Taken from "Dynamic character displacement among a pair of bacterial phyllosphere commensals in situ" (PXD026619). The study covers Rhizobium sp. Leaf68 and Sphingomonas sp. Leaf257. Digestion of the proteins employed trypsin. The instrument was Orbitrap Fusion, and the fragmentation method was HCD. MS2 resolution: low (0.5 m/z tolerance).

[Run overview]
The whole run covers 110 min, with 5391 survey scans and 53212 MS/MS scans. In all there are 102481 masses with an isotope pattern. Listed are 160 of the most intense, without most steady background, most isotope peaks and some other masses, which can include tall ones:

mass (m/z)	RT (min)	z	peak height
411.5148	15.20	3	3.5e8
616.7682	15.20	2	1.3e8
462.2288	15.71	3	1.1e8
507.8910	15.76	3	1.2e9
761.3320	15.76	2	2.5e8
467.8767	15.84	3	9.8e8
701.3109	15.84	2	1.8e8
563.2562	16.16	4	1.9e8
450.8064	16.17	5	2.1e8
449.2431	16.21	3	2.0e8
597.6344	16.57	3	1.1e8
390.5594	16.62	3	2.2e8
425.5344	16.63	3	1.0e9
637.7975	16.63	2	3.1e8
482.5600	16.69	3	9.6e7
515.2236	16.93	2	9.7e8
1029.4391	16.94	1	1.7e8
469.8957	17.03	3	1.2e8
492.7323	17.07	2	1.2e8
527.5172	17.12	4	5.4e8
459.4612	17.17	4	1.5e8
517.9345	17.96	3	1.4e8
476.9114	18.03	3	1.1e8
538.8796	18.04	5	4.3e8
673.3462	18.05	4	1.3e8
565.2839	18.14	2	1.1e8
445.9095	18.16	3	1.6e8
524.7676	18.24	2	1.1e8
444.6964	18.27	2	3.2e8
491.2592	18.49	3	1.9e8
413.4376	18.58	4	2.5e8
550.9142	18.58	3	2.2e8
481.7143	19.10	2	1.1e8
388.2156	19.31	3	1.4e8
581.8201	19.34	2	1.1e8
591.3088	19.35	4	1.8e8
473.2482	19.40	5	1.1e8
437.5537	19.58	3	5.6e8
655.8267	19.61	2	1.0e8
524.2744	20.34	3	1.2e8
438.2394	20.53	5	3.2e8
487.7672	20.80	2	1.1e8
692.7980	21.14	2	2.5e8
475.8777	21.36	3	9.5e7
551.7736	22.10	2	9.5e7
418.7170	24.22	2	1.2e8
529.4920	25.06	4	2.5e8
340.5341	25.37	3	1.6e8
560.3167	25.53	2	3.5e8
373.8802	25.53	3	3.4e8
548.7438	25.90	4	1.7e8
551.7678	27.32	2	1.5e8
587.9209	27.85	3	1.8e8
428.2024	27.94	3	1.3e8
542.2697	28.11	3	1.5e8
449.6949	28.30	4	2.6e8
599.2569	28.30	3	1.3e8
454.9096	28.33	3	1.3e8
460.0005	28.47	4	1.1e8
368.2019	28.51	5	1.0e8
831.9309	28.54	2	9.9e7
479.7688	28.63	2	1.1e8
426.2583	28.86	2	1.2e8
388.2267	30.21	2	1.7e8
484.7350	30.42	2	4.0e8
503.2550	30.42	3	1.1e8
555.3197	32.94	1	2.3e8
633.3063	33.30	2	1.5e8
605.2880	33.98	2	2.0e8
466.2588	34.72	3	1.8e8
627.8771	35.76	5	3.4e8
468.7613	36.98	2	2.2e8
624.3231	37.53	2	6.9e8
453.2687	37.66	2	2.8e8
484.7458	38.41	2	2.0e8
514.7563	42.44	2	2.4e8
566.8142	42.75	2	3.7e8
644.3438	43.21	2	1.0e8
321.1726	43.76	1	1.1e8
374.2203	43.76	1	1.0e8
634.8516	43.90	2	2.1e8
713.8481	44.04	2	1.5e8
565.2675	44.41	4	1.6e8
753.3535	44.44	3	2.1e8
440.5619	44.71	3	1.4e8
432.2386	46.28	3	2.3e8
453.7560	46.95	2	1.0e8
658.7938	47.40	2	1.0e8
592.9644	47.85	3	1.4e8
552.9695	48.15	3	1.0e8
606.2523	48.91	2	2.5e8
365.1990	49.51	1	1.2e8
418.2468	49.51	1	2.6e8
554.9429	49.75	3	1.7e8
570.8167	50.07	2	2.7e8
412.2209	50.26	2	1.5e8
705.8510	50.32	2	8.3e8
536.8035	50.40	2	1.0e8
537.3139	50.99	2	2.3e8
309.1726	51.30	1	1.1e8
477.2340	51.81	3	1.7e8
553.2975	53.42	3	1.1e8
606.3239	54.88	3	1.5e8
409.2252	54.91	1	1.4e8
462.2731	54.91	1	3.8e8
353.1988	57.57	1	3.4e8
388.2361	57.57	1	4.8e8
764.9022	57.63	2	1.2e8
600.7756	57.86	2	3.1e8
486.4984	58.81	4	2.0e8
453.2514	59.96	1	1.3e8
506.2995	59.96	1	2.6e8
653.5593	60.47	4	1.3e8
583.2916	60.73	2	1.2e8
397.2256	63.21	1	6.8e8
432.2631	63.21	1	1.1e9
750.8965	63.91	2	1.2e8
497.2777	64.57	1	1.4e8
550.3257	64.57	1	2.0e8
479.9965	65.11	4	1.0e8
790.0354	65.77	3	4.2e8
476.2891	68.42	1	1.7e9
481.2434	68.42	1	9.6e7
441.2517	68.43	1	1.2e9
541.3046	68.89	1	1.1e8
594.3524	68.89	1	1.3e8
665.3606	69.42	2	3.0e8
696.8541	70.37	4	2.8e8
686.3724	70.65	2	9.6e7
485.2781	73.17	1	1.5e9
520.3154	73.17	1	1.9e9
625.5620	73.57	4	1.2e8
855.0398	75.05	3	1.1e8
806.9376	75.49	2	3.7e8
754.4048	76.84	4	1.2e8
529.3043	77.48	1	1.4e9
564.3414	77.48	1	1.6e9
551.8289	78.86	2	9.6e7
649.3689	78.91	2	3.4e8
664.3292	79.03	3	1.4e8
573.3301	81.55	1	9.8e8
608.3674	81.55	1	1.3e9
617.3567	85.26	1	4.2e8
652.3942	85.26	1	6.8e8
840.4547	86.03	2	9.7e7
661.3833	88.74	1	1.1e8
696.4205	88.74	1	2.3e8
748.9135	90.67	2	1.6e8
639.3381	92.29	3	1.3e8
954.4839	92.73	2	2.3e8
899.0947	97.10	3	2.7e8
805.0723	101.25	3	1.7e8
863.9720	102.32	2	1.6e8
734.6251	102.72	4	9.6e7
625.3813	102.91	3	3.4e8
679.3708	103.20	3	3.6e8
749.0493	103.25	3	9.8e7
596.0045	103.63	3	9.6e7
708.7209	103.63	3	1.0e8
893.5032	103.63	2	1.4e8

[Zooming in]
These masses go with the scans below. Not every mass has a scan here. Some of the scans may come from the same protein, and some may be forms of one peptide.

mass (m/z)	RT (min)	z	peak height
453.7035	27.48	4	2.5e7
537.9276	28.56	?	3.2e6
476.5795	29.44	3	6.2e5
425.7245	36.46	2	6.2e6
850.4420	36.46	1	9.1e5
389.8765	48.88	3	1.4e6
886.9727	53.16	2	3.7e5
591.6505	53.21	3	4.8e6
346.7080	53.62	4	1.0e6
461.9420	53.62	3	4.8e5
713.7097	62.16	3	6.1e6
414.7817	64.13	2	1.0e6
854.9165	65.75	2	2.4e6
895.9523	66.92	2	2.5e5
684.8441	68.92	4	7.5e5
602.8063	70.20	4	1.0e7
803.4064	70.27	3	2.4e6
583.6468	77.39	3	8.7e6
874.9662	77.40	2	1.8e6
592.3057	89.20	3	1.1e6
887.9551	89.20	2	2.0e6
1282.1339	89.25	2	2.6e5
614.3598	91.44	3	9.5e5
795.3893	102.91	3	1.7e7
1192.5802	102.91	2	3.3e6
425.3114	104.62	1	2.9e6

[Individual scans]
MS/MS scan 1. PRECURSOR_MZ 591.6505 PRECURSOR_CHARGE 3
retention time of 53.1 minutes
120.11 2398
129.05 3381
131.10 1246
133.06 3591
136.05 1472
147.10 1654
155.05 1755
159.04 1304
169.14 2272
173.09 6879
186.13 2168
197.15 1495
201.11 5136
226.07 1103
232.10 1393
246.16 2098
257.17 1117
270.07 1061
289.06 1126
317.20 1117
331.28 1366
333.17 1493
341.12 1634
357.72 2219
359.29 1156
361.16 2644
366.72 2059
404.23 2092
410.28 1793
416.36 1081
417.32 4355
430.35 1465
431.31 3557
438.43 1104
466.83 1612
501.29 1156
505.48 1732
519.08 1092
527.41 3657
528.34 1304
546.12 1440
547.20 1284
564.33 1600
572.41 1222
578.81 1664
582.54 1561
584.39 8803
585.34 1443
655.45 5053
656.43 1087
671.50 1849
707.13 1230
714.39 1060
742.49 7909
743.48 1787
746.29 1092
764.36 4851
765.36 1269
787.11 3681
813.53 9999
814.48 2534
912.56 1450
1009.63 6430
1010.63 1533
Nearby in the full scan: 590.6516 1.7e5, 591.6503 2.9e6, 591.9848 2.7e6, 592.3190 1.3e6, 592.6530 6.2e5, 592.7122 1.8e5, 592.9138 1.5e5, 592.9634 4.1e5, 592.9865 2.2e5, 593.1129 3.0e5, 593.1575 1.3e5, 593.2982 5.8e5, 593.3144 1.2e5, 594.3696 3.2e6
Proposed sequence: AEC[Carbamidomethyl]AGKFPVASAGPAIVK
Confidence: 0.99
Lower-ranked matches: none close
Peak annotations:
  147.10 y(1)
  246.16 y(2)
  359.29 y(3)
  430.35 y(4)
  527.41 y(5)
  584.39 y(6)
  655.45 y(7)
  742.49 y(8)
  813.53 y(9)
  912.56 y(10)
  1009.63 y(11)
  505.48 y(11)²⁺
  578.81 y(12)²⁺
  671.50 y(14)²⁺
  707.13 y(15)²⁺
  787.11 y(16)²⁺
  201.11 b(2)
  361.16 b(3)
  764.36 b(7)
  431.31 b(8)²⁺
  129.05 y(1)-H2O
  173.09 a(2)
  333.17 a(3)
  404.23 a(4)
  120.11 imm(F)
  528.34 y(5) isotope
  585.34 y(6) isotope
  656.43 y(7) isotope
  743.48 y(8) isotope
  765.36 b(7) isotope
  814.48 y(9) isotope
  1010.63 y(11) isotope

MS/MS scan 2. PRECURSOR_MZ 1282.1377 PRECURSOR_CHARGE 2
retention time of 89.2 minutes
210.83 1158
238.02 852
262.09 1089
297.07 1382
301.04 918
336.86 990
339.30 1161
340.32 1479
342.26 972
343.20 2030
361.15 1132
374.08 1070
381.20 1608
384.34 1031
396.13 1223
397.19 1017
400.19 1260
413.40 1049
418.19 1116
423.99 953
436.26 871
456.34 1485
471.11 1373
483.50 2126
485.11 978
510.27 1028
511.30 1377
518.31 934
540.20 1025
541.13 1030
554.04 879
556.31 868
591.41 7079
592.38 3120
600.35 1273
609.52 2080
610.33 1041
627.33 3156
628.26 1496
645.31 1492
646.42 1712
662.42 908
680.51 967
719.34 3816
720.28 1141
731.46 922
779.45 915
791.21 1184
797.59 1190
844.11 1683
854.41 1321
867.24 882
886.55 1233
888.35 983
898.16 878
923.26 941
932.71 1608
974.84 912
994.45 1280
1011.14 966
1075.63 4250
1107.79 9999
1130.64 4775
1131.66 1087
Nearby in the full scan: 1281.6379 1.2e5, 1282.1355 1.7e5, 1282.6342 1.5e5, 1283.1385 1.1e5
Proposed sequence: SGSSVGAVVAC[Carbamidomethyl]EATGVPAGWGAPLYAK isolated at M+1
Confidence: 0.90
Lower-ranked matches: none close
Peak annotations:
  381.20 y(3)
  591.41 y(5)
  662.42 y(6)
  719.34 y(7)
  1130.64 y(11)
  418.19 b(5)
  645.31 b(8)
  301.04 b(4)-H2O
  400.19 b(5)-H2O
  627.33 b(8)-H2O
  518.31 a(7)
  592.38 y(5) isotope
  628.26 b(8)-H2O isotope
  720.28 y(7) isotope
  1131.66 y(11) isotope

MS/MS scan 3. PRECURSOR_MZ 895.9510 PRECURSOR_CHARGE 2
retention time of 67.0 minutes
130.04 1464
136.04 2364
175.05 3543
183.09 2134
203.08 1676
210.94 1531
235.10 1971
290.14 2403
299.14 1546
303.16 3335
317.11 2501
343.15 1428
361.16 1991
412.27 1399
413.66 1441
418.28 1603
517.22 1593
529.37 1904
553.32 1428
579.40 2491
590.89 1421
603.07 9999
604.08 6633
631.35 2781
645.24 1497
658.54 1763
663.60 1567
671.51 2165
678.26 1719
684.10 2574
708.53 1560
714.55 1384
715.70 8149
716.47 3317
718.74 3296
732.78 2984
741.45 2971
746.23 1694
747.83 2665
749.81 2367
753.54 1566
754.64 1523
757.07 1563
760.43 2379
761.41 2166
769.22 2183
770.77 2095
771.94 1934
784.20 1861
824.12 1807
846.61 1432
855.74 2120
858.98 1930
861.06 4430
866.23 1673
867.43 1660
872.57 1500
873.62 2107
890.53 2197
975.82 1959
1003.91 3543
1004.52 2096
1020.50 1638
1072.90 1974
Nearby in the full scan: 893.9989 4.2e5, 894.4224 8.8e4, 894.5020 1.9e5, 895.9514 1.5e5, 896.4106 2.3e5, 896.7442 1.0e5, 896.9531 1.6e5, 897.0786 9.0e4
Proposed sequence: TTGTPISLM[Oxidation]IENVDQR
Confidence: 0.99
Lower-ranked matches: none close
Peak annotations:
  303.16 y(2)
  418.28 y(3)
  517.22 y(4)
  631.35 y(5)
  760.43 y(6)
  873.62 y(7)
  1020.50 y(8)
  715.70 y(12)²⁺
  203.08 b(2)
  361.16 b(4)
  343.15 b(4)-H2O
  553.32 b(6)-H2O
  175.05 y(1) or a(2)
  658.54 b(7) or y(11)-H2O²⁺

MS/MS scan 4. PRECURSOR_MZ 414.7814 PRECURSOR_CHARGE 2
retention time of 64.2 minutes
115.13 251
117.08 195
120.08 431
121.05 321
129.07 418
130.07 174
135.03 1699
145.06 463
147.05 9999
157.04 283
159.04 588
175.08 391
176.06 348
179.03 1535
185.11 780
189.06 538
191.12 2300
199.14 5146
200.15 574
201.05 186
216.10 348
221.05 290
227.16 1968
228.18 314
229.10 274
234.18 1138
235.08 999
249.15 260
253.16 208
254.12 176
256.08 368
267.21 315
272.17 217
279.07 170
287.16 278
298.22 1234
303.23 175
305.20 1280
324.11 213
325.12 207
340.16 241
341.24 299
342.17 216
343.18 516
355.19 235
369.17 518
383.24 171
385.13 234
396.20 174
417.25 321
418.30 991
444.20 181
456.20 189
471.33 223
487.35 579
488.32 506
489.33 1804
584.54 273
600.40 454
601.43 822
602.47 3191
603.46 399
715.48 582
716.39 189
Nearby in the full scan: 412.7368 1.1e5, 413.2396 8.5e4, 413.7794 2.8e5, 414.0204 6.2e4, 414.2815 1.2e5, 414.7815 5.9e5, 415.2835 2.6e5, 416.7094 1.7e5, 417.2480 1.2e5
Proposed sequence: ILLALASK
Confidence: 0.95
Lower-ranked matches: none close
Peak annotations:
  147.05 y(1)
  234.18 y(2)
  305.20 y(3)
  418.30 y(4)
  489.33 y(5)
  602.47 y(6)
  715.48 y(7)
  227.16 b(2)
  129.07 y(1)-H2O
  287.16 y(3)-H2O
  471.33 y(5)-H2O
  199.14 a(2)
  603.46 y(6) isotope
  716.39 y(7) isotope

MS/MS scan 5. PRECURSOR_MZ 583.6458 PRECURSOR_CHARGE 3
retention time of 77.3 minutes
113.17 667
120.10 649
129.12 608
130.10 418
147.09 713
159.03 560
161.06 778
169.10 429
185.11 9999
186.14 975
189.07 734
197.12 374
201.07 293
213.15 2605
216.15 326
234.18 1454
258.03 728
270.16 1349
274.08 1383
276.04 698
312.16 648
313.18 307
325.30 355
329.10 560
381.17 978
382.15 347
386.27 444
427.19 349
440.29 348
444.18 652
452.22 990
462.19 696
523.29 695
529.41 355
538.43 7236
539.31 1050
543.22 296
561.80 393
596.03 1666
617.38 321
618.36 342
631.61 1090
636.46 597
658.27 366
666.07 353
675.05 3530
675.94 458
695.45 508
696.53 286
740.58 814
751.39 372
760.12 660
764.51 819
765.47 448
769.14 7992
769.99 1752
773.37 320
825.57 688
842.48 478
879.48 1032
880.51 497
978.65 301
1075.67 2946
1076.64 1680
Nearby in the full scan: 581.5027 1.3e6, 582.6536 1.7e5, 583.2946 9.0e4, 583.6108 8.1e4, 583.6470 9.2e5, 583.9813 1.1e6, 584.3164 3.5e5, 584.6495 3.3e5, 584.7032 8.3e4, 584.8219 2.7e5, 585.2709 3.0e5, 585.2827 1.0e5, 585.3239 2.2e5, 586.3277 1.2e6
Proposed sequence: VIGMSADPVDKLAAFSK
Confidence: 0.99
Lower-ranked matches: none close
Peak annotations:
  147.09 y(1)
  234.18 y(2)
  381.17 y(3)
  452.22 y(4)
  523.29 y(5)
  636.46 y(6)
  764.51 y(7)
  879.48 y(8)
  440.29 y(8)²⁺
  978.65 y(9)
  1075.67 y(10)
  538.43 y(10)²⁺
  596.03 y(11)²⁺
  631.61 y(12)²⁺
  675.05 y(13)²⁺
  740.58 y(14)²⁺
  769.14 y(15)²⁺
  825.57 y(16)²⁺
  213.15 b(2)
  270.16 b(3)
  386.27 b(8)²⁺
  129.12 y(1)-H2O
  216.15 y(2)-H2O
  618.36 y(6)-H2O
  185.11 a(2)
  120.10 imm(F)
  382.15 y(3) isotope
  765.47 y(7) isotope
  880.51 y(8) isotope
  1076.64 y(10) isotope

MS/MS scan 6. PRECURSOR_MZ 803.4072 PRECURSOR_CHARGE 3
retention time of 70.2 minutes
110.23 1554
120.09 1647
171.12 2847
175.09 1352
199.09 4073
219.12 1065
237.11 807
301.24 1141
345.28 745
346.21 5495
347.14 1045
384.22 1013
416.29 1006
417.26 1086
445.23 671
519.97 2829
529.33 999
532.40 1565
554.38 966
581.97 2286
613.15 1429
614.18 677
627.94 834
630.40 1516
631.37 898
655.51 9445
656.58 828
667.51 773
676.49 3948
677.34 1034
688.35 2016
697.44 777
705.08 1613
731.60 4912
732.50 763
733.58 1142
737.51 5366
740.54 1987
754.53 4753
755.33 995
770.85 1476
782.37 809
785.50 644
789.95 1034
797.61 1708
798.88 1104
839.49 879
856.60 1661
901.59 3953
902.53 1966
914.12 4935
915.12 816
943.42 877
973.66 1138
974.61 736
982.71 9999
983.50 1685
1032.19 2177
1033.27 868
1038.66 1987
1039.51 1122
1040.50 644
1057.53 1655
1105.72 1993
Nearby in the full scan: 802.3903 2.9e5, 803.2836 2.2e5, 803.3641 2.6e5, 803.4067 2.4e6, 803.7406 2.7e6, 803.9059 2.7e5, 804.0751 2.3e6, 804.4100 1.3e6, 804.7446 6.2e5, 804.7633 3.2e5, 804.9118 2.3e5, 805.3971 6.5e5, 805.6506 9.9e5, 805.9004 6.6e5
Proposed sequence: VVFVHDDM[Oxidation]NPAEHVATTLAAVR
Confidence: 0.70
Lower-ranked matches: VVFVHDDMNP[Oxidation]AEHVATTLAAVR [0.25]
Positional isomers that this scan does not fully resolve.
Peak annotations for the leading candidate:
  175.09 y(1)
  345.28 y(3)
  416.29 y(4)
  529.33 y(5)
  630.40 y(6)
  731.60 y(7)
  901.59 y(9)
  1038.66 y(10)
  519.97 y(10)²⁺
  798.88 y(15)²⁺
  856.60 y(16)²⁺
  914.12 y(17)²⁺
  982.71 y(18)²⁺
  655.51 y(18)³⁺
  1032.19 y(19)²⁺
  1105.72 y(20)²⁺
  737.51 y(20)³⁺
  199.09 b(2)
  346.21 b(3)
  445.23 b(4)
  697.44 b(6)
  754.53 b(13)²⁺
  839.49 b(15)²⁺
  785.50 y(8)-NH3
  973.66 y(18)-H2O²⁺
  171.12 a(2)
  417.26 a(4)
  797.61 precursor-H2O³⁺
  110.23 imm(H)
  120.09 imm(F)
  732.50 y(7) isotope
  902.53 y(9) isotope
  1039.51 y(10) isotope

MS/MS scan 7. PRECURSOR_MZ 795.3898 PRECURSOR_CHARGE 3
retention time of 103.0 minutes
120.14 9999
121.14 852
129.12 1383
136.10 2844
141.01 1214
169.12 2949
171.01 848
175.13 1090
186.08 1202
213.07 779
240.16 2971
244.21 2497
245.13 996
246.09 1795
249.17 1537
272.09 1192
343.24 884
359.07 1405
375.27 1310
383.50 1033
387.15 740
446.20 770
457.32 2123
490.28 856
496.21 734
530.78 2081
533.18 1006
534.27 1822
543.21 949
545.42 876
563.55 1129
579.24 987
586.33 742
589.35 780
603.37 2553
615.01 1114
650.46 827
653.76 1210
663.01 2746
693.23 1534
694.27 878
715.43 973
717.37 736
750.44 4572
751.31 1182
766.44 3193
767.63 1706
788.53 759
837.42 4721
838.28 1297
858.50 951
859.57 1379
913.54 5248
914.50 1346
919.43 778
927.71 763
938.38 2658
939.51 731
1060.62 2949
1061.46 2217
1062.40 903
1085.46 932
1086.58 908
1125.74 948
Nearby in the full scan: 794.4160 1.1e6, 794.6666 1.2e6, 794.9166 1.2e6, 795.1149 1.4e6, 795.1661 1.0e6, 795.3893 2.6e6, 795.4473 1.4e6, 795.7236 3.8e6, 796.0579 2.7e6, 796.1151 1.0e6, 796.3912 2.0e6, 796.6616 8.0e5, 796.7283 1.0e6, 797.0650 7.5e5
Proposed sequence: HGPVVLYFFPAAFTSGC[Carbamidomethyl]SAEAR
Confidence: 0.99
Lower-ranked matches: none close
Peak annotations:
  175.13 y(1)
  246.09 y(2)
  375.27 y(3)
  446.20 y(4)
  533.18 y(5)
  693.23 y(6)
  750.44 y(7)
  837.42 y(8)
  938.38 y(9)
  1085.46 y(10)
  543.21 y(10)²⁺
  663.01 y(13)²⁺
  490.28 b(5)
  603.37 b(6)
  766.44 b(7)
  913.54 b(8)
  457.32 b(8)²⁺
  1060.62 b(9)
  530.78 b(9)²⁺
  615.01 b(11)²⁺
  650.46 b(12)²⁺
  586.33 b(6)-NH3
  579.24 y(11)²⁺ or b(10)²⁺
  120.14 imm(F)
  136.10 imm(Y)
  694.27 y(6) isotope
  751.31 y(7) isotope
  767.63 b(7) isotope
  838.28 y(8) isotope
  914.50 b(8) isotope
  939.51 y(9) isotope
  1061.46 b(9) isotope

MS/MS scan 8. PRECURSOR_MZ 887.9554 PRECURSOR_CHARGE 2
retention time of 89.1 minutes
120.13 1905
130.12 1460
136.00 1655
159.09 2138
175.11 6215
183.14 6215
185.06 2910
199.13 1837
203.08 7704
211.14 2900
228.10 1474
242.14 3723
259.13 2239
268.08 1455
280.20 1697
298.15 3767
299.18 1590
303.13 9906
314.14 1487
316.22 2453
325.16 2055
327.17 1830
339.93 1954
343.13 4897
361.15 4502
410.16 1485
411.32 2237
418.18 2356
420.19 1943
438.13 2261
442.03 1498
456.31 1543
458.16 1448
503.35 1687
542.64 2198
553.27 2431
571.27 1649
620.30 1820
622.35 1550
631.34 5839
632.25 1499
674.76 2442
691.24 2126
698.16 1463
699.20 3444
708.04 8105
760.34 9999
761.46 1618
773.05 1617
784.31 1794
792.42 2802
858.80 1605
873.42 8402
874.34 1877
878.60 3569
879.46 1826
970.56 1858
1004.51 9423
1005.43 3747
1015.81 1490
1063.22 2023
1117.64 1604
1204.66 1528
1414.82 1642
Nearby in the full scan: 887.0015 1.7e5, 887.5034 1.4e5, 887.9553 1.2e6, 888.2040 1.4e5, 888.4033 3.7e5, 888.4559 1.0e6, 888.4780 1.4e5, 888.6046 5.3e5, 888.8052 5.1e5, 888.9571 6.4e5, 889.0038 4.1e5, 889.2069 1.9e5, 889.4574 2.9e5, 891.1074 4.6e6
Compared with scan 3, the neutral mass is about 15.99 Da lighter. The peaks in common include scan 3's b(2), b(4), y(2), y(3), y(5), y(6) and y(7). Shifted by that mass, divided by the ion's charge: that scan's y(8) to 1004.51, y(12)²⁺ to 708.04.
Proposed sequence: TTGTPISLMIENVDQR
Confidence: 0.99
Lower-ranked matches: none close
Peak annotations:
  303.13 y(2)
  418.18 y(3)
  631.34 y(5)
  760.34 y(6)
  873.42 y(7)
  1004.51 y(8)
  1117.64 y(9)
  1204.66 y(10)
  1414.82 y(12)
  708.04 y(12)²⁺
  203.08 b(2)
  361.15 b(4)
  458.16 b(5)
  571.27 b(6)
  185.06 b(2)-H2O
  242.14 b(3)-H2O
  343.13 b(4)-H2O
  553.27 b(6)-H2O
  175.11 y(1) or a(2)
  878.60 precursor-H2O²⁺
  632.25 y(5) isotope
  761.46 y(6) isotope
  874.34 y(7) isotope
  1005.43 y(8) isotope

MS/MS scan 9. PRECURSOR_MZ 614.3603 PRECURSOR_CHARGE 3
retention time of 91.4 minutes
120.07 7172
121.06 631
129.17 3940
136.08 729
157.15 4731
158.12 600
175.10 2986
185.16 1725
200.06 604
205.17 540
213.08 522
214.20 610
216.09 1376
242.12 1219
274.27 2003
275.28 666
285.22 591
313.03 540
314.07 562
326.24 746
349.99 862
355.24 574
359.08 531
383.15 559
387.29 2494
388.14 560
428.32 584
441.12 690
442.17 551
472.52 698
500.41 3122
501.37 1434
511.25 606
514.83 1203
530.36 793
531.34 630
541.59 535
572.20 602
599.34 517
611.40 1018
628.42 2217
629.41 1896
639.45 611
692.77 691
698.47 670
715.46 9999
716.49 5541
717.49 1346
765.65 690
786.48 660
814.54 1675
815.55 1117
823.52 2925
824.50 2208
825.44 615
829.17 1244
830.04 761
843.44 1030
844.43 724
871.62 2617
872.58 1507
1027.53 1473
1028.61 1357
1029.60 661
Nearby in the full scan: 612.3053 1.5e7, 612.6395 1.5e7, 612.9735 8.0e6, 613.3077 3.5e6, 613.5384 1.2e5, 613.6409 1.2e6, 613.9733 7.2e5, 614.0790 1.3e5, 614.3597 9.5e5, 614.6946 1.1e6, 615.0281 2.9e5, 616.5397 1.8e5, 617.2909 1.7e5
Proposed sequence: ALGAKPDLGFGVSQLLVR
Confidence: 0.99
Lower-ranked matches: none close
Peak annotations:
  175.10 y(1)
  274.27 y(2)
  387.29 y(3)
  500.41 y(4)
  628.42 y(5)
  715.46 y(6)
  814.54 y(7)
  871.62 y(8)
  829.17 y(16)²⁺
  185.16 b(2)
  242.12 b(3)
  823.52 b(9)
  1027.53 b(11)
  611.40 y(5)-NH3
  698.47 y(6)-NH3
  214.20 a(3)
  285.22 a(4)
  157.15 a(2) or y(1)-H2O
  120.07 imm(F)
  388.14 y(3) isotope
  716.49 y(6) isotope
  815.55 y(7) isotope
  872.58 y(8) isotope

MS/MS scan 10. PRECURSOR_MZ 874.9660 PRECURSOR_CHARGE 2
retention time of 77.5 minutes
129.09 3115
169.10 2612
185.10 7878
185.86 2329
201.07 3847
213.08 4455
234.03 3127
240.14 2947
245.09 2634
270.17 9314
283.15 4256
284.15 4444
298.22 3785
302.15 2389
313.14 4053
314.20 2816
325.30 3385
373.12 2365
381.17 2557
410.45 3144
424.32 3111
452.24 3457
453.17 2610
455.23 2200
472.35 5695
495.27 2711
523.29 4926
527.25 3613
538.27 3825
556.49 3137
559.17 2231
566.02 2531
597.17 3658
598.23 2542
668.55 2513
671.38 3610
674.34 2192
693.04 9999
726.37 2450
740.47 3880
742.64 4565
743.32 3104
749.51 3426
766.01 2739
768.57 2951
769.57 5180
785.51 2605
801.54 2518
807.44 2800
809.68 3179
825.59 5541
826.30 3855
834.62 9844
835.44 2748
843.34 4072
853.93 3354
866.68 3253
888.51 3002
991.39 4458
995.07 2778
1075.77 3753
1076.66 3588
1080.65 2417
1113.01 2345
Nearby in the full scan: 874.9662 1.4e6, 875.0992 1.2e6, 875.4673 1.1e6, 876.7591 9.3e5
The same neutral mass as scan 5, in a different charge state and at about the same time. Recurring here: that scan's y(2), y(3), y(4), y(5), y(10), y(10)²⁺, y(14)²⁺ and y(16)²⁺.
Proposed sequence: VIGMSADPVDKLAAFSK
Confidence: 0.99
Lower-ranked matches: none close
Peak annotations:
  234.03 y(2)
  381.17 y(3)
  452.24 y(4)
  523.29 y(5)
  1075.77 y(10)
  538.27 y(10)²⁺
  740.47 y(14)²⁺
  825.59 y(16)²⁺
  213.08 b(2)
  270.17 b(3)
  559.17 b(6)
  674.34 b(7)
  129.09 y(1)-H2O
  185.10 a(2)
  373.12 a(4)

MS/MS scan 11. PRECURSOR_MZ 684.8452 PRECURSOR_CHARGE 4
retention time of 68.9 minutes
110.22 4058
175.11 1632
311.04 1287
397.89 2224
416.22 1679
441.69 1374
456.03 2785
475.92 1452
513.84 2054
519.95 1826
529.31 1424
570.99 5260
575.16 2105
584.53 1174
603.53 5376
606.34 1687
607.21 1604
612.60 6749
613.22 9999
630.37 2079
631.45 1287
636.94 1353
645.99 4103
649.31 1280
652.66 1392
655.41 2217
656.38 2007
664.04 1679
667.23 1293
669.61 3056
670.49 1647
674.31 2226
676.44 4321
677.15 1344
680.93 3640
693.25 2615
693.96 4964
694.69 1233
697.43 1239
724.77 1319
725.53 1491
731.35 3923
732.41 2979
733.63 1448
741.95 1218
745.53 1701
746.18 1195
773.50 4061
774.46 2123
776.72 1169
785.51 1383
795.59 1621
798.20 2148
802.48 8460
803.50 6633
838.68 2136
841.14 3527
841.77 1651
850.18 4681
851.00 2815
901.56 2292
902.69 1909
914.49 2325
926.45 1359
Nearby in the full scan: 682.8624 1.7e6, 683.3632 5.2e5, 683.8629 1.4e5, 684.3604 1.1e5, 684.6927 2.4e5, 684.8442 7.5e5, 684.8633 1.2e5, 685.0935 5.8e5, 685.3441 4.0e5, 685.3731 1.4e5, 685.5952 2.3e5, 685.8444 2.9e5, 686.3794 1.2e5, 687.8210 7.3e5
Proposed sequence: DGRVVFVHDDM[Oxidation]NPAEHVATTLAAVR
Confidence: 0.95
Lower-ranked matches: none close
Peak annotations:
  175.11 y(1)
  416.22 y(4)
  529.31 y(5)
  630.37 y(6)
  731.35 y(7)
  802.48 y(8)
  901.56 y(9)
  519.95 y(10)²⁺
  584.53 y(11)²⁺
  725.53 y(14)²⁺
  674.31 b(6)
  773.50 b(7)
  456.03 b(8)²⁺
  570.99 b(10)²⁺
  850.18 b(15)²⁺
  645.99 b(17)³⁺
  669.61 b(18)³⁺
  785.51 b(14)²⁺ or y(8)-NH3
  110.22 imm(H)
  774.46 b(7) isotope

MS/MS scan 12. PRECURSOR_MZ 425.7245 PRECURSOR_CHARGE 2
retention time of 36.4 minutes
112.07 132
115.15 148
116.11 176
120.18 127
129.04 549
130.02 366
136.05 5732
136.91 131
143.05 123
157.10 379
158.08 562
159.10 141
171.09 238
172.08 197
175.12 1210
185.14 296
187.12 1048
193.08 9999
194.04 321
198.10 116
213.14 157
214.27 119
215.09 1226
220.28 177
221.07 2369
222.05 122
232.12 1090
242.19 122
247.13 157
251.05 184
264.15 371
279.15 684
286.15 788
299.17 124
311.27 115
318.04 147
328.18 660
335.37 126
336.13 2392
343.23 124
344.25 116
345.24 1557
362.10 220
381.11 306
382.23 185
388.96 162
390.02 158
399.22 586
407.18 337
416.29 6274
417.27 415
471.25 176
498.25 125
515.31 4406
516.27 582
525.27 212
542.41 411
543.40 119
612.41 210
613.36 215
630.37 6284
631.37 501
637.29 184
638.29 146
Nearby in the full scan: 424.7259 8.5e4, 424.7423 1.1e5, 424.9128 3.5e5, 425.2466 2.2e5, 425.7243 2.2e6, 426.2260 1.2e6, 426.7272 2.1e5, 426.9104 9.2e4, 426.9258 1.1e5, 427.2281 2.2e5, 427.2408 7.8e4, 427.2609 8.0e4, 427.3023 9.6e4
Proposed sequence: GYDVALGR
Confidence: 0.99
Lower-ranked matches: none close
Peak annotations:
  175.12 y(1)
  232.12 y(2)
  345.24 y(3)
  416.29 y(4)
  515.31 y(5)
  630.37 y(6)
  221.07 b(2)
  336.13 b(3)
  157.10 y(1)-H2O
  158.08 y(1)-NH3
  215.09 y(2)-NH3
  328.18 y(3)-NH3
  399.22 y(4)-NH3
  612.41 y(6)-H2O
  613.36 y(6)-NH3
  193.08 a(2)
  407.18 a(4)
  136.05 imm(Y)
  516.27 y(5) isotope
  631.37 y(6) isotope

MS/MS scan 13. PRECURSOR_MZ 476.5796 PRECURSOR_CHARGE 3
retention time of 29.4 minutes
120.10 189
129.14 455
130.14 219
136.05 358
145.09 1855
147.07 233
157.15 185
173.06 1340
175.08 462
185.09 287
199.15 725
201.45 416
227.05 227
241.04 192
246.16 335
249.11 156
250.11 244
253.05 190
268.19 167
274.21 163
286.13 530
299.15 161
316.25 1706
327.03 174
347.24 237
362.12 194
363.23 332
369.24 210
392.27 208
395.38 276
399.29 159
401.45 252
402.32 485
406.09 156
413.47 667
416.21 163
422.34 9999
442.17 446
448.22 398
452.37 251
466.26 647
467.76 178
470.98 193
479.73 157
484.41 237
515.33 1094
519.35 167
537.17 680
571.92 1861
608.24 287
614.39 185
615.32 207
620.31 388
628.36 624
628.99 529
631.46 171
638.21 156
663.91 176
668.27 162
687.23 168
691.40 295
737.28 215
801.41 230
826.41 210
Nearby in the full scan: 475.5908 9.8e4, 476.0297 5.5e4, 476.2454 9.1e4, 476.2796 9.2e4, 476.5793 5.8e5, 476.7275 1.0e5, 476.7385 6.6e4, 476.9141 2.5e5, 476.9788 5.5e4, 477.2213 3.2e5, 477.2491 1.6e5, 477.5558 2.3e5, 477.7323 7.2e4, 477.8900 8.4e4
Proposed sequence: TALIADPDNDRAR
Confidence: 0.99
Lower-ranked matches: none close
Peak annotations:
  175.08 y(1)
  246.16 y(2)
  402.32 y(3)
  316.25 y(5)²⁺
  422.34 y(7)²⁺
  515.33 y(9)²⁺
  571.92 y(10)²⁺
  628.36 y(11)²⁺
  173.06 b(2)
  286.13 b(3)
  145.09 a(2)

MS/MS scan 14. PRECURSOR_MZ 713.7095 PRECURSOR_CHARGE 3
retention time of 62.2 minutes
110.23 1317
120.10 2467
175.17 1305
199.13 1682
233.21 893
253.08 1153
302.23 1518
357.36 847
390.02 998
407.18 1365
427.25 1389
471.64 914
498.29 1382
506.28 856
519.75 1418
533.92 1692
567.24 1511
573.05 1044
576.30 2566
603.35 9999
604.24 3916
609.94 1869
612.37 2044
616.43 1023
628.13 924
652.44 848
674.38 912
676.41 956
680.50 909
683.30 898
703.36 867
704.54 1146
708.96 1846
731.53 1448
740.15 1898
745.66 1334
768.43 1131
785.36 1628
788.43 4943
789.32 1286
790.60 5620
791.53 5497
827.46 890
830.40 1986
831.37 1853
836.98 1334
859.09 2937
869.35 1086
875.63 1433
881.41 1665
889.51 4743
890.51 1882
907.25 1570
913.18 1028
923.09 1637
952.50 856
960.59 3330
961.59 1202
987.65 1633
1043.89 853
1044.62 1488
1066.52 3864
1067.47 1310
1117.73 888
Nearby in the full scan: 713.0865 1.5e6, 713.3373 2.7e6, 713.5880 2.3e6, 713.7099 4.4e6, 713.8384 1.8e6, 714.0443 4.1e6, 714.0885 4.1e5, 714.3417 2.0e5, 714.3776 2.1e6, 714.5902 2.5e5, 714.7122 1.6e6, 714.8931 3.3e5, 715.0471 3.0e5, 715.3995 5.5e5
Proposed sequence: FLANHAGGIAGGIATGQPVTMR
Confidence: 0.99
Lower-ranked matches: none close
Peak annotations:
  175.17 y(1)
  407.18 y(3)
  506.28 y(4)
  603.35 y(5)
  302.23 y(5)²⁺
  731.53 y(6)
  788.43 y(7)
  889.51 y(8)
  960.59 y(9)
  768.43 b(8)
  881.41 b(9)
  952.50 b(10)
  1066.52 b(12)
  533.92 b(12)²⁺
  676.41 b(15)²⁺
  233.21 a(2)
  110.23 imm(H)
  120.10 imm(F)
  604.24 y(5) isotope
  789.32 y(7) isotope
  890.51 y(8) isotope
  961.59 y(9) isotope
  1067.47 b(12) isotope

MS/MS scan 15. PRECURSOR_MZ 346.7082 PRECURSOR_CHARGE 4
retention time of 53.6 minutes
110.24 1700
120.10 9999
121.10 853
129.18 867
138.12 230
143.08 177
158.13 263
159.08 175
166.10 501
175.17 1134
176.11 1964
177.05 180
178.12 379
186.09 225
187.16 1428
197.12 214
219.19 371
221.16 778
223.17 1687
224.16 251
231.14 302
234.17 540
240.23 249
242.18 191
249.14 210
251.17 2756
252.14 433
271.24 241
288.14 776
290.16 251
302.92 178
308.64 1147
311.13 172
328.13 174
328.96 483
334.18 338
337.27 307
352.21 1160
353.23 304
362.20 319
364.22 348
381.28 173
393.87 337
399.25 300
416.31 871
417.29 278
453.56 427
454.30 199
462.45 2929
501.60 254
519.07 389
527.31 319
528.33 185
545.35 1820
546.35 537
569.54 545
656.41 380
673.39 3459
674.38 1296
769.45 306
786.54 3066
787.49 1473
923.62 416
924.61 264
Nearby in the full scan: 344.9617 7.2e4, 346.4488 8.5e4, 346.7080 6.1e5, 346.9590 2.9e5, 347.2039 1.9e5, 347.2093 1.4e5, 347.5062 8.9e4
Proposed sequence: VFTLHLKEQLR
Confidence: 0.99
Lower-ranked matches: none close
Peak annotations:
  175.17 y(1)
  288.14 y(2)
  416.31 y(3)
  545.35 y(4)
  673.39 y(5)
  337.27 y(5)²⁺
  786.54 y(6)
  393.87 y(6)²⁺
  923.62 y(7)
  462.45 y(7)²⁺
  308.64 y(7)³⁺
  519.07 y(8)²⁺
  569.54 y(9)²⁺
  158.13 y(1)-NH3
  271.24 y(2)-NH3
  399.25 y(3)-NH3
  527.31 y(4)-H2O
  656.41 y(5)-NH3
  219.19 a(2)
  110.24 imm(H)
  120.10 imm(F)
  417.29 y(3) isotope
  546.35 y(4) isotope
  674.38 y(5) isotope
  787.49 y(6) isotope
  924.61 y(7) isotope

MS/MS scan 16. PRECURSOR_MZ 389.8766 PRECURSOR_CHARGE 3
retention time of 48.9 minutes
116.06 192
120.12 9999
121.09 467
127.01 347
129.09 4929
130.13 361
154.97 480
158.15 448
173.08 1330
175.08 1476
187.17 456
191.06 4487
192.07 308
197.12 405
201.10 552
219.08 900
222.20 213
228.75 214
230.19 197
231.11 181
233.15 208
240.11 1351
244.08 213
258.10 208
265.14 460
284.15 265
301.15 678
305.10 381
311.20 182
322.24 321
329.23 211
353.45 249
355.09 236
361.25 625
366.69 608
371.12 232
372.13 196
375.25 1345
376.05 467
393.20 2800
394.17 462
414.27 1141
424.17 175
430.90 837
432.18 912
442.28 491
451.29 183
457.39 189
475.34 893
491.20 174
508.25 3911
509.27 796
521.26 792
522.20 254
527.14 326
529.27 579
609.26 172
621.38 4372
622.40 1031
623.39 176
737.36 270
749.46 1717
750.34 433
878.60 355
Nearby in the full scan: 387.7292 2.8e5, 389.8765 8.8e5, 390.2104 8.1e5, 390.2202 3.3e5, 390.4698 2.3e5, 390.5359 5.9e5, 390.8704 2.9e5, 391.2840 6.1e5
Proposed sequence: AFAEKIDAFR
Confidence: 0.98
Lower-ranked matches: none close
Peak annotations:
  175.08 y(1)
  322.24 y(2)
  393.20 y(3)
  197.12 y(3)²⁺
  508.25 y(4)
  621.38 y(5)
  749.46 y(6)
  878.60 y(7)
  475.34 y(8)²⁺
  219.08 b(2)
  430.90 y(7)-H2O²⁺
  201.10 b(2)-H2O
  529.27 b(5)-H2O
  191.06 a(2)
  375.25 y(6)²⁺ or y(3)-H2O
  120.12 imm(F)
  394.17 y(3) isotope
  509.27 y(4) isotope
  622.40 y(5) isotope
  750.34 y(6) isotope

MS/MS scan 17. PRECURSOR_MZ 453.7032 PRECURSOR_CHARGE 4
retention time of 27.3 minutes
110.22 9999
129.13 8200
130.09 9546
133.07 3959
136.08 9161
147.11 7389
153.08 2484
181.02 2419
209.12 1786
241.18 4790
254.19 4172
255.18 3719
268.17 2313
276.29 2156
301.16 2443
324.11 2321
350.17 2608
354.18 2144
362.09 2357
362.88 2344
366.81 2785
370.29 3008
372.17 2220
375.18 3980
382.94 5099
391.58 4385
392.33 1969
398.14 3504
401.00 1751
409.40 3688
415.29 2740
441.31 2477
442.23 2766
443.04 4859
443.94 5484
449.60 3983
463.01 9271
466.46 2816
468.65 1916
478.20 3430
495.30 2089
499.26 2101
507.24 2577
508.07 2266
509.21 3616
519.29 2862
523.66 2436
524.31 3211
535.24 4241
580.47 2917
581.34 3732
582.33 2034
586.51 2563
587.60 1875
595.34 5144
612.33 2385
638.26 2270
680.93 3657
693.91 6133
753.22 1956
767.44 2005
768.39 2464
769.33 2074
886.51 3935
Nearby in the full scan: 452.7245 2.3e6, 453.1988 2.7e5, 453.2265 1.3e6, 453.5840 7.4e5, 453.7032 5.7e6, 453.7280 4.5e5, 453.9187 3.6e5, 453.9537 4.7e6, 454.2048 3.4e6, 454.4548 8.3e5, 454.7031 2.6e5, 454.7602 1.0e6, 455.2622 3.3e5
Proposed sequence: unidentified

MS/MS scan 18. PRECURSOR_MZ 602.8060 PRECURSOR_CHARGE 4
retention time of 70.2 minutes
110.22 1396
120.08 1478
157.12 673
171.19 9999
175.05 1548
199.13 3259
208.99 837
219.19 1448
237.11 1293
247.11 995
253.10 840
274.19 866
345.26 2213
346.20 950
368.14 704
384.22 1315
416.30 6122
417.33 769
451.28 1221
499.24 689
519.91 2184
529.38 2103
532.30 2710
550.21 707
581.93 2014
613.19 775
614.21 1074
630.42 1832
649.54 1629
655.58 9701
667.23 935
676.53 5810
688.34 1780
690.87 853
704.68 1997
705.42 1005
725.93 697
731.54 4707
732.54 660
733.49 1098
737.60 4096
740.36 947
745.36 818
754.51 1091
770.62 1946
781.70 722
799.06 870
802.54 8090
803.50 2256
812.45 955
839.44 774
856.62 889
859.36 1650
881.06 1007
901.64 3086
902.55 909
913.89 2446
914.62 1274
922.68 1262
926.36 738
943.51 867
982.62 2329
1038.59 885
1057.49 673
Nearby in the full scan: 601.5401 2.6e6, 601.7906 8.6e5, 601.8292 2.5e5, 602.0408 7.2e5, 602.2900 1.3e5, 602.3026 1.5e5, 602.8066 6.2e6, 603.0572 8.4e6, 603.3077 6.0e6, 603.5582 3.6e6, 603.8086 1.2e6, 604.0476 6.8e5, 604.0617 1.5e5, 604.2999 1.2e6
Against scan 11, this peptide measures about 328.16 Da lighter. The peaks in common include that scan's y(1), y(4), y(5), y(6), y(7), y(8), y(9) and y(10)²⁺.
Proposed sequence: VVFVHDDM[Oxidation]NPAEHVATTLAAVR
Confidence: 0.75
Lower-ranked matches: VVFVHDDMNP[Oxidation]AEHVATTLAAVR [0.20]
Positional isomers that this scan does not fully resolve.
Peak annotations for the leading candidate:
  175.05 y(1)
  274.19 y(2)
  345.26 y(3)
  416.30 y(4)
  529.38 y(5)
  630.42 y(6)
  731.54 y(7)
  802.54 y(8)
  901.64 y(9)
  451.28 y(9)²⁺
  1038.59 y(10)
  519.91 y(10)²⁺
  799.06 y(15)²⁺
  856.62 y(16)²⁺
  913.89 y(17)²⁺
  982.62 y(18)²⁺
  655.58 y(18)³⁺
  737.60 y(20)³⁺
  770.62 y(21)³⁺
  199.13 b(2)
  812.45 b(7)
  754.51 b(13)²⁺
  839.44 b(15)²⁺
  157.12 y(1)-H2O
  881.06 b(16)-H2O²⁺
  171.19 a(2)
  745.36 b(13)-H2O²⁺ or b(21)³⁺
  110.22 imm(H)
  120.08 imm(F)
  732.54 y(7) isotope
  803.50 y(8) isotope
  902.55 y(9) isotope

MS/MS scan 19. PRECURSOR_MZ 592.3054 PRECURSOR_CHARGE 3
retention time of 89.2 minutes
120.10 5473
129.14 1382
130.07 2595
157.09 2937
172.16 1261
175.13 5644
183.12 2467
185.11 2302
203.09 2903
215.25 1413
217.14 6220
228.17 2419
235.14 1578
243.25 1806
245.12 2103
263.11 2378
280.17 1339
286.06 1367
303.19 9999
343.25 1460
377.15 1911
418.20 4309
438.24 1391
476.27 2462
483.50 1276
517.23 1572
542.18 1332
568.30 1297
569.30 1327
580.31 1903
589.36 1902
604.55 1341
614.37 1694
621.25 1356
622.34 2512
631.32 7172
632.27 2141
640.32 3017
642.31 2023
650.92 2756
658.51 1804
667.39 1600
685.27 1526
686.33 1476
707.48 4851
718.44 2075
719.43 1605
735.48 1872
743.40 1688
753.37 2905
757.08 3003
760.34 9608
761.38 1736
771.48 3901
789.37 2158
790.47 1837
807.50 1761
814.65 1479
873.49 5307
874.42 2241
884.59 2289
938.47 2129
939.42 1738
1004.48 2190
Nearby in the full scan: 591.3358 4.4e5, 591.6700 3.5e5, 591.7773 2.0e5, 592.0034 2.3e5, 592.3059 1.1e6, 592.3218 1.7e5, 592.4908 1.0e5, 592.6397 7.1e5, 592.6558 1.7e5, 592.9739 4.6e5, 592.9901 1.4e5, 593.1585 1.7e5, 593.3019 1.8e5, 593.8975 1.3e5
The same neutral mass as scan 8, at another charge and at about the same time. Recurring here: scan 8's b(2), y(2), y(3), y(5), y(6), y(7) and y(8).
Proposed sequence: TTGTPISLMIENVDQR
Confidence: 0.99
Lower-ranked matches: none close
Peak annotations:
  175.13 y(1)
  303.19 y(2)
  418.20 y(3)
  517.23 y(4)
  631.32 y(5)
  760.34 y(6)
  873.49 y(7)
  1004.48 y(8)
  203.09 b(2)
  771.48 b(8)
  157.09 y(1)-H2O
  185.11 b(2)-H2O
  640.32 b(7)-H2O
  753.37 b(8)-H2O
  632.27 y(5) isotope
  761.38 y(6) isotope
  874.42 y(7) isotope

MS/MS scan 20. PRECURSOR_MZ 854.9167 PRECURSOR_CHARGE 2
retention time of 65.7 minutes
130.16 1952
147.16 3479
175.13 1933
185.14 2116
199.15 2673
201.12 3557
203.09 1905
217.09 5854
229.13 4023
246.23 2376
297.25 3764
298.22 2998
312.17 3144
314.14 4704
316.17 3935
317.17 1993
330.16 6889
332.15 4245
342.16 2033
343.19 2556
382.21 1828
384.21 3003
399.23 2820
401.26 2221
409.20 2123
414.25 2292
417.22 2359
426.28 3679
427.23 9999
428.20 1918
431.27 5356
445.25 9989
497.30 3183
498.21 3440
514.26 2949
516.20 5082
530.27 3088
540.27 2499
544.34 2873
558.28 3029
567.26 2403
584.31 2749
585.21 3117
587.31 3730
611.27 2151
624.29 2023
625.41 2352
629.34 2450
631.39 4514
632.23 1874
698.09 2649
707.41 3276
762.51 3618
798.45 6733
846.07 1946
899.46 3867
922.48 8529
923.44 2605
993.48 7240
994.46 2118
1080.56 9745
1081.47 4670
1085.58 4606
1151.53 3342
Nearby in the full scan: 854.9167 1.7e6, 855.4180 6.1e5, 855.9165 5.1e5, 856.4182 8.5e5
Proposed sequence: LDSELASAC[Carbamidomethyl]MSINAVK
Confidence: 0.99
Lower-ranked matches: none close
Peak annotations:
  147.16 y(1)
  246.23 y(2)
  431.27 y(4)
  544.34 y(5)
  631.39 y(6)
  762.51 y(7)
  922.48 y(8)
  993.48 y(9)
  497.30 y(9)²⁺
  1080.56 y(10)
  1151.53 y(11)
  798.45 y(15)²⁺
  229.13 b(2)
  316.17 b(3)
  445.25 b(4)
  558.28 b(5)
  629.34 b(6)
  130.16 y(1)-NH3
  414.25 y(4)-NH3
  567.26 y(11)-H2O²⁺
  427.23 b(4)-H2O
  540.27 b(5)-H2O
  611.27 b(6)-H2O
  201.12 a(2)
  417.22 a(4)
  530.27 a(5)
  846.07 precursor-H2O²⁺
  428.20 b(4)-H2O isotope
  632.23 y(6) isotope
  923.44 y(8) isotope
  994.46 y(9) isotope
  1081.47 y(10) isotope

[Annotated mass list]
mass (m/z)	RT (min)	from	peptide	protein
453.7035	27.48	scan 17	unknown	-
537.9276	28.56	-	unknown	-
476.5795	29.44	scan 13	TALIADPDNDRAR	Tetratricopeptide repeat protein (A0ABU5LPR2)
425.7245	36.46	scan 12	GYDVALGR	thioredoxin-dependent peroxiredoxin (A0ABU5LR53)
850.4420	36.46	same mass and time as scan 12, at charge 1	GYDVALGR	thioredoxin-dependent peroxiredoxin (A0ABU5LR53)
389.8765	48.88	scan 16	AFAEKIDAFR	thioredoxin-dependent peroxiredoxin (A0ABU5LR53)
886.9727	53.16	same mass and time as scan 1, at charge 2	AEC[Carbamidomethyl]AGKFPVASAGPAIVK	thioredoxin-dependent peroxiredoxin (A0ABU5LR53)
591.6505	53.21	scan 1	AEC[Carbamidomethyl]AGKFPVASAGPAIVK	thioredoxin-dependent peroxiredoxin (A0ABU5LR53)
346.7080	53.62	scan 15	VFTLHLKEQLR	thioredoxin-dependent peroxiredoxin (A0ABU5LR53)
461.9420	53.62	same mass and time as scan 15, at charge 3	VFTLHLKEQLR	thioredoxin-dependent peroxiredoxin (A0ABU5LR53)
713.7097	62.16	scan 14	FLANHAGGIAGGIATGQPVTMR	aroC
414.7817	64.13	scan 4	ILLALASK	Tetratricopeptide repeat protein (A0ABU5LPR2)
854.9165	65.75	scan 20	LDSELASAC[Carbamidomethyl]MSINAVK	aroC
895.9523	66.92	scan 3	TTGTPISLM[Oxidation]IENVDQR	aroC
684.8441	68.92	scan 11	DGRVVFVHDDM[Oxidation]NPAEHVATTLAAVR	thioredoxin-dependent peroxiredoxin (A0ABU5LR53)
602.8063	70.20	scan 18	VVFVHDDM[Oxidation]NPAEHVATTLAAVR (site uncertain)	thioredoxin-dependent peroxiredoxin (A0ABU5LR53)
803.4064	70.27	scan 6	VVFVHDDM[Oxidation]NPAEHVATTLAAVR (site uncertain)	thioredoxin-dependent peroxiredoxin (A0ABU5LR53)
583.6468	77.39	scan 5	VIGMSADPVDKLAAFSK	thioredoxin-dependent peroxiredoxin (A0ABU5LR53)
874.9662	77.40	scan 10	VIGMSADPVDKLAAFSK	thioredoxin-dependent peroxiredoxin (A0ABU5LR53)
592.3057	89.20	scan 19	TTGTPISLMIENVDQR	aroC
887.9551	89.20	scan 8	TTGTPISLMIENVDQR	aroC
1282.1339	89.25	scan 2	SGSSVGAVVAC[Carbamidomethyl]EATGVPAGWGAPLYAK isolated at M+1	aroC
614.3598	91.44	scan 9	ALGAKPDLGFGVSQLLVR	Tetratricopeptide repeat protein (A0ABU5LPR2)
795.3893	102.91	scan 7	HGPVVLYFFPAAFTSGC[Carbamidomethyl]SAEAR	thioredoxin-dependent peroxiredoxin (A0ABU5LR53)
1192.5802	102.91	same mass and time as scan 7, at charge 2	HGPVVLYFFPAAFTSGC[Carbamidomethyl]SAEAR	thioredoxin-dependent peroxiredoxin (A0ABU5LR53)
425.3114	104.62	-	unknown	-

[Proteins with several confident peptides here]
- Scans 1, 5, 6, 7, 10, 11, 12, 15, 16 and 18: 8 peptides of thioredoxin-dependent peroxiredoxin (N4G62_10335, A0ABU5LR53, Sphingomonas sanguinis). These scans cover residues 39-81, 87-129 and 147-171 of its 177 residues.
- Scans 2, 3, 8, 14, 19 and 20: 4 peptides of Chorismate synthase (aroC, A0A147JBL8, Sphingomonas sanguinis). These scans cover residues 76-91, 198-240 and 271-292 of its 355 residues.
- Scans 4, 9 and 13: 3 peptides of Tetratricopeptide repeat protein (N4G62_06675, A0ABU5LPR2, Sphingomonas sanguinis). These scans cover residues 161-168, 220-237 and 257-269 of its 516 residues.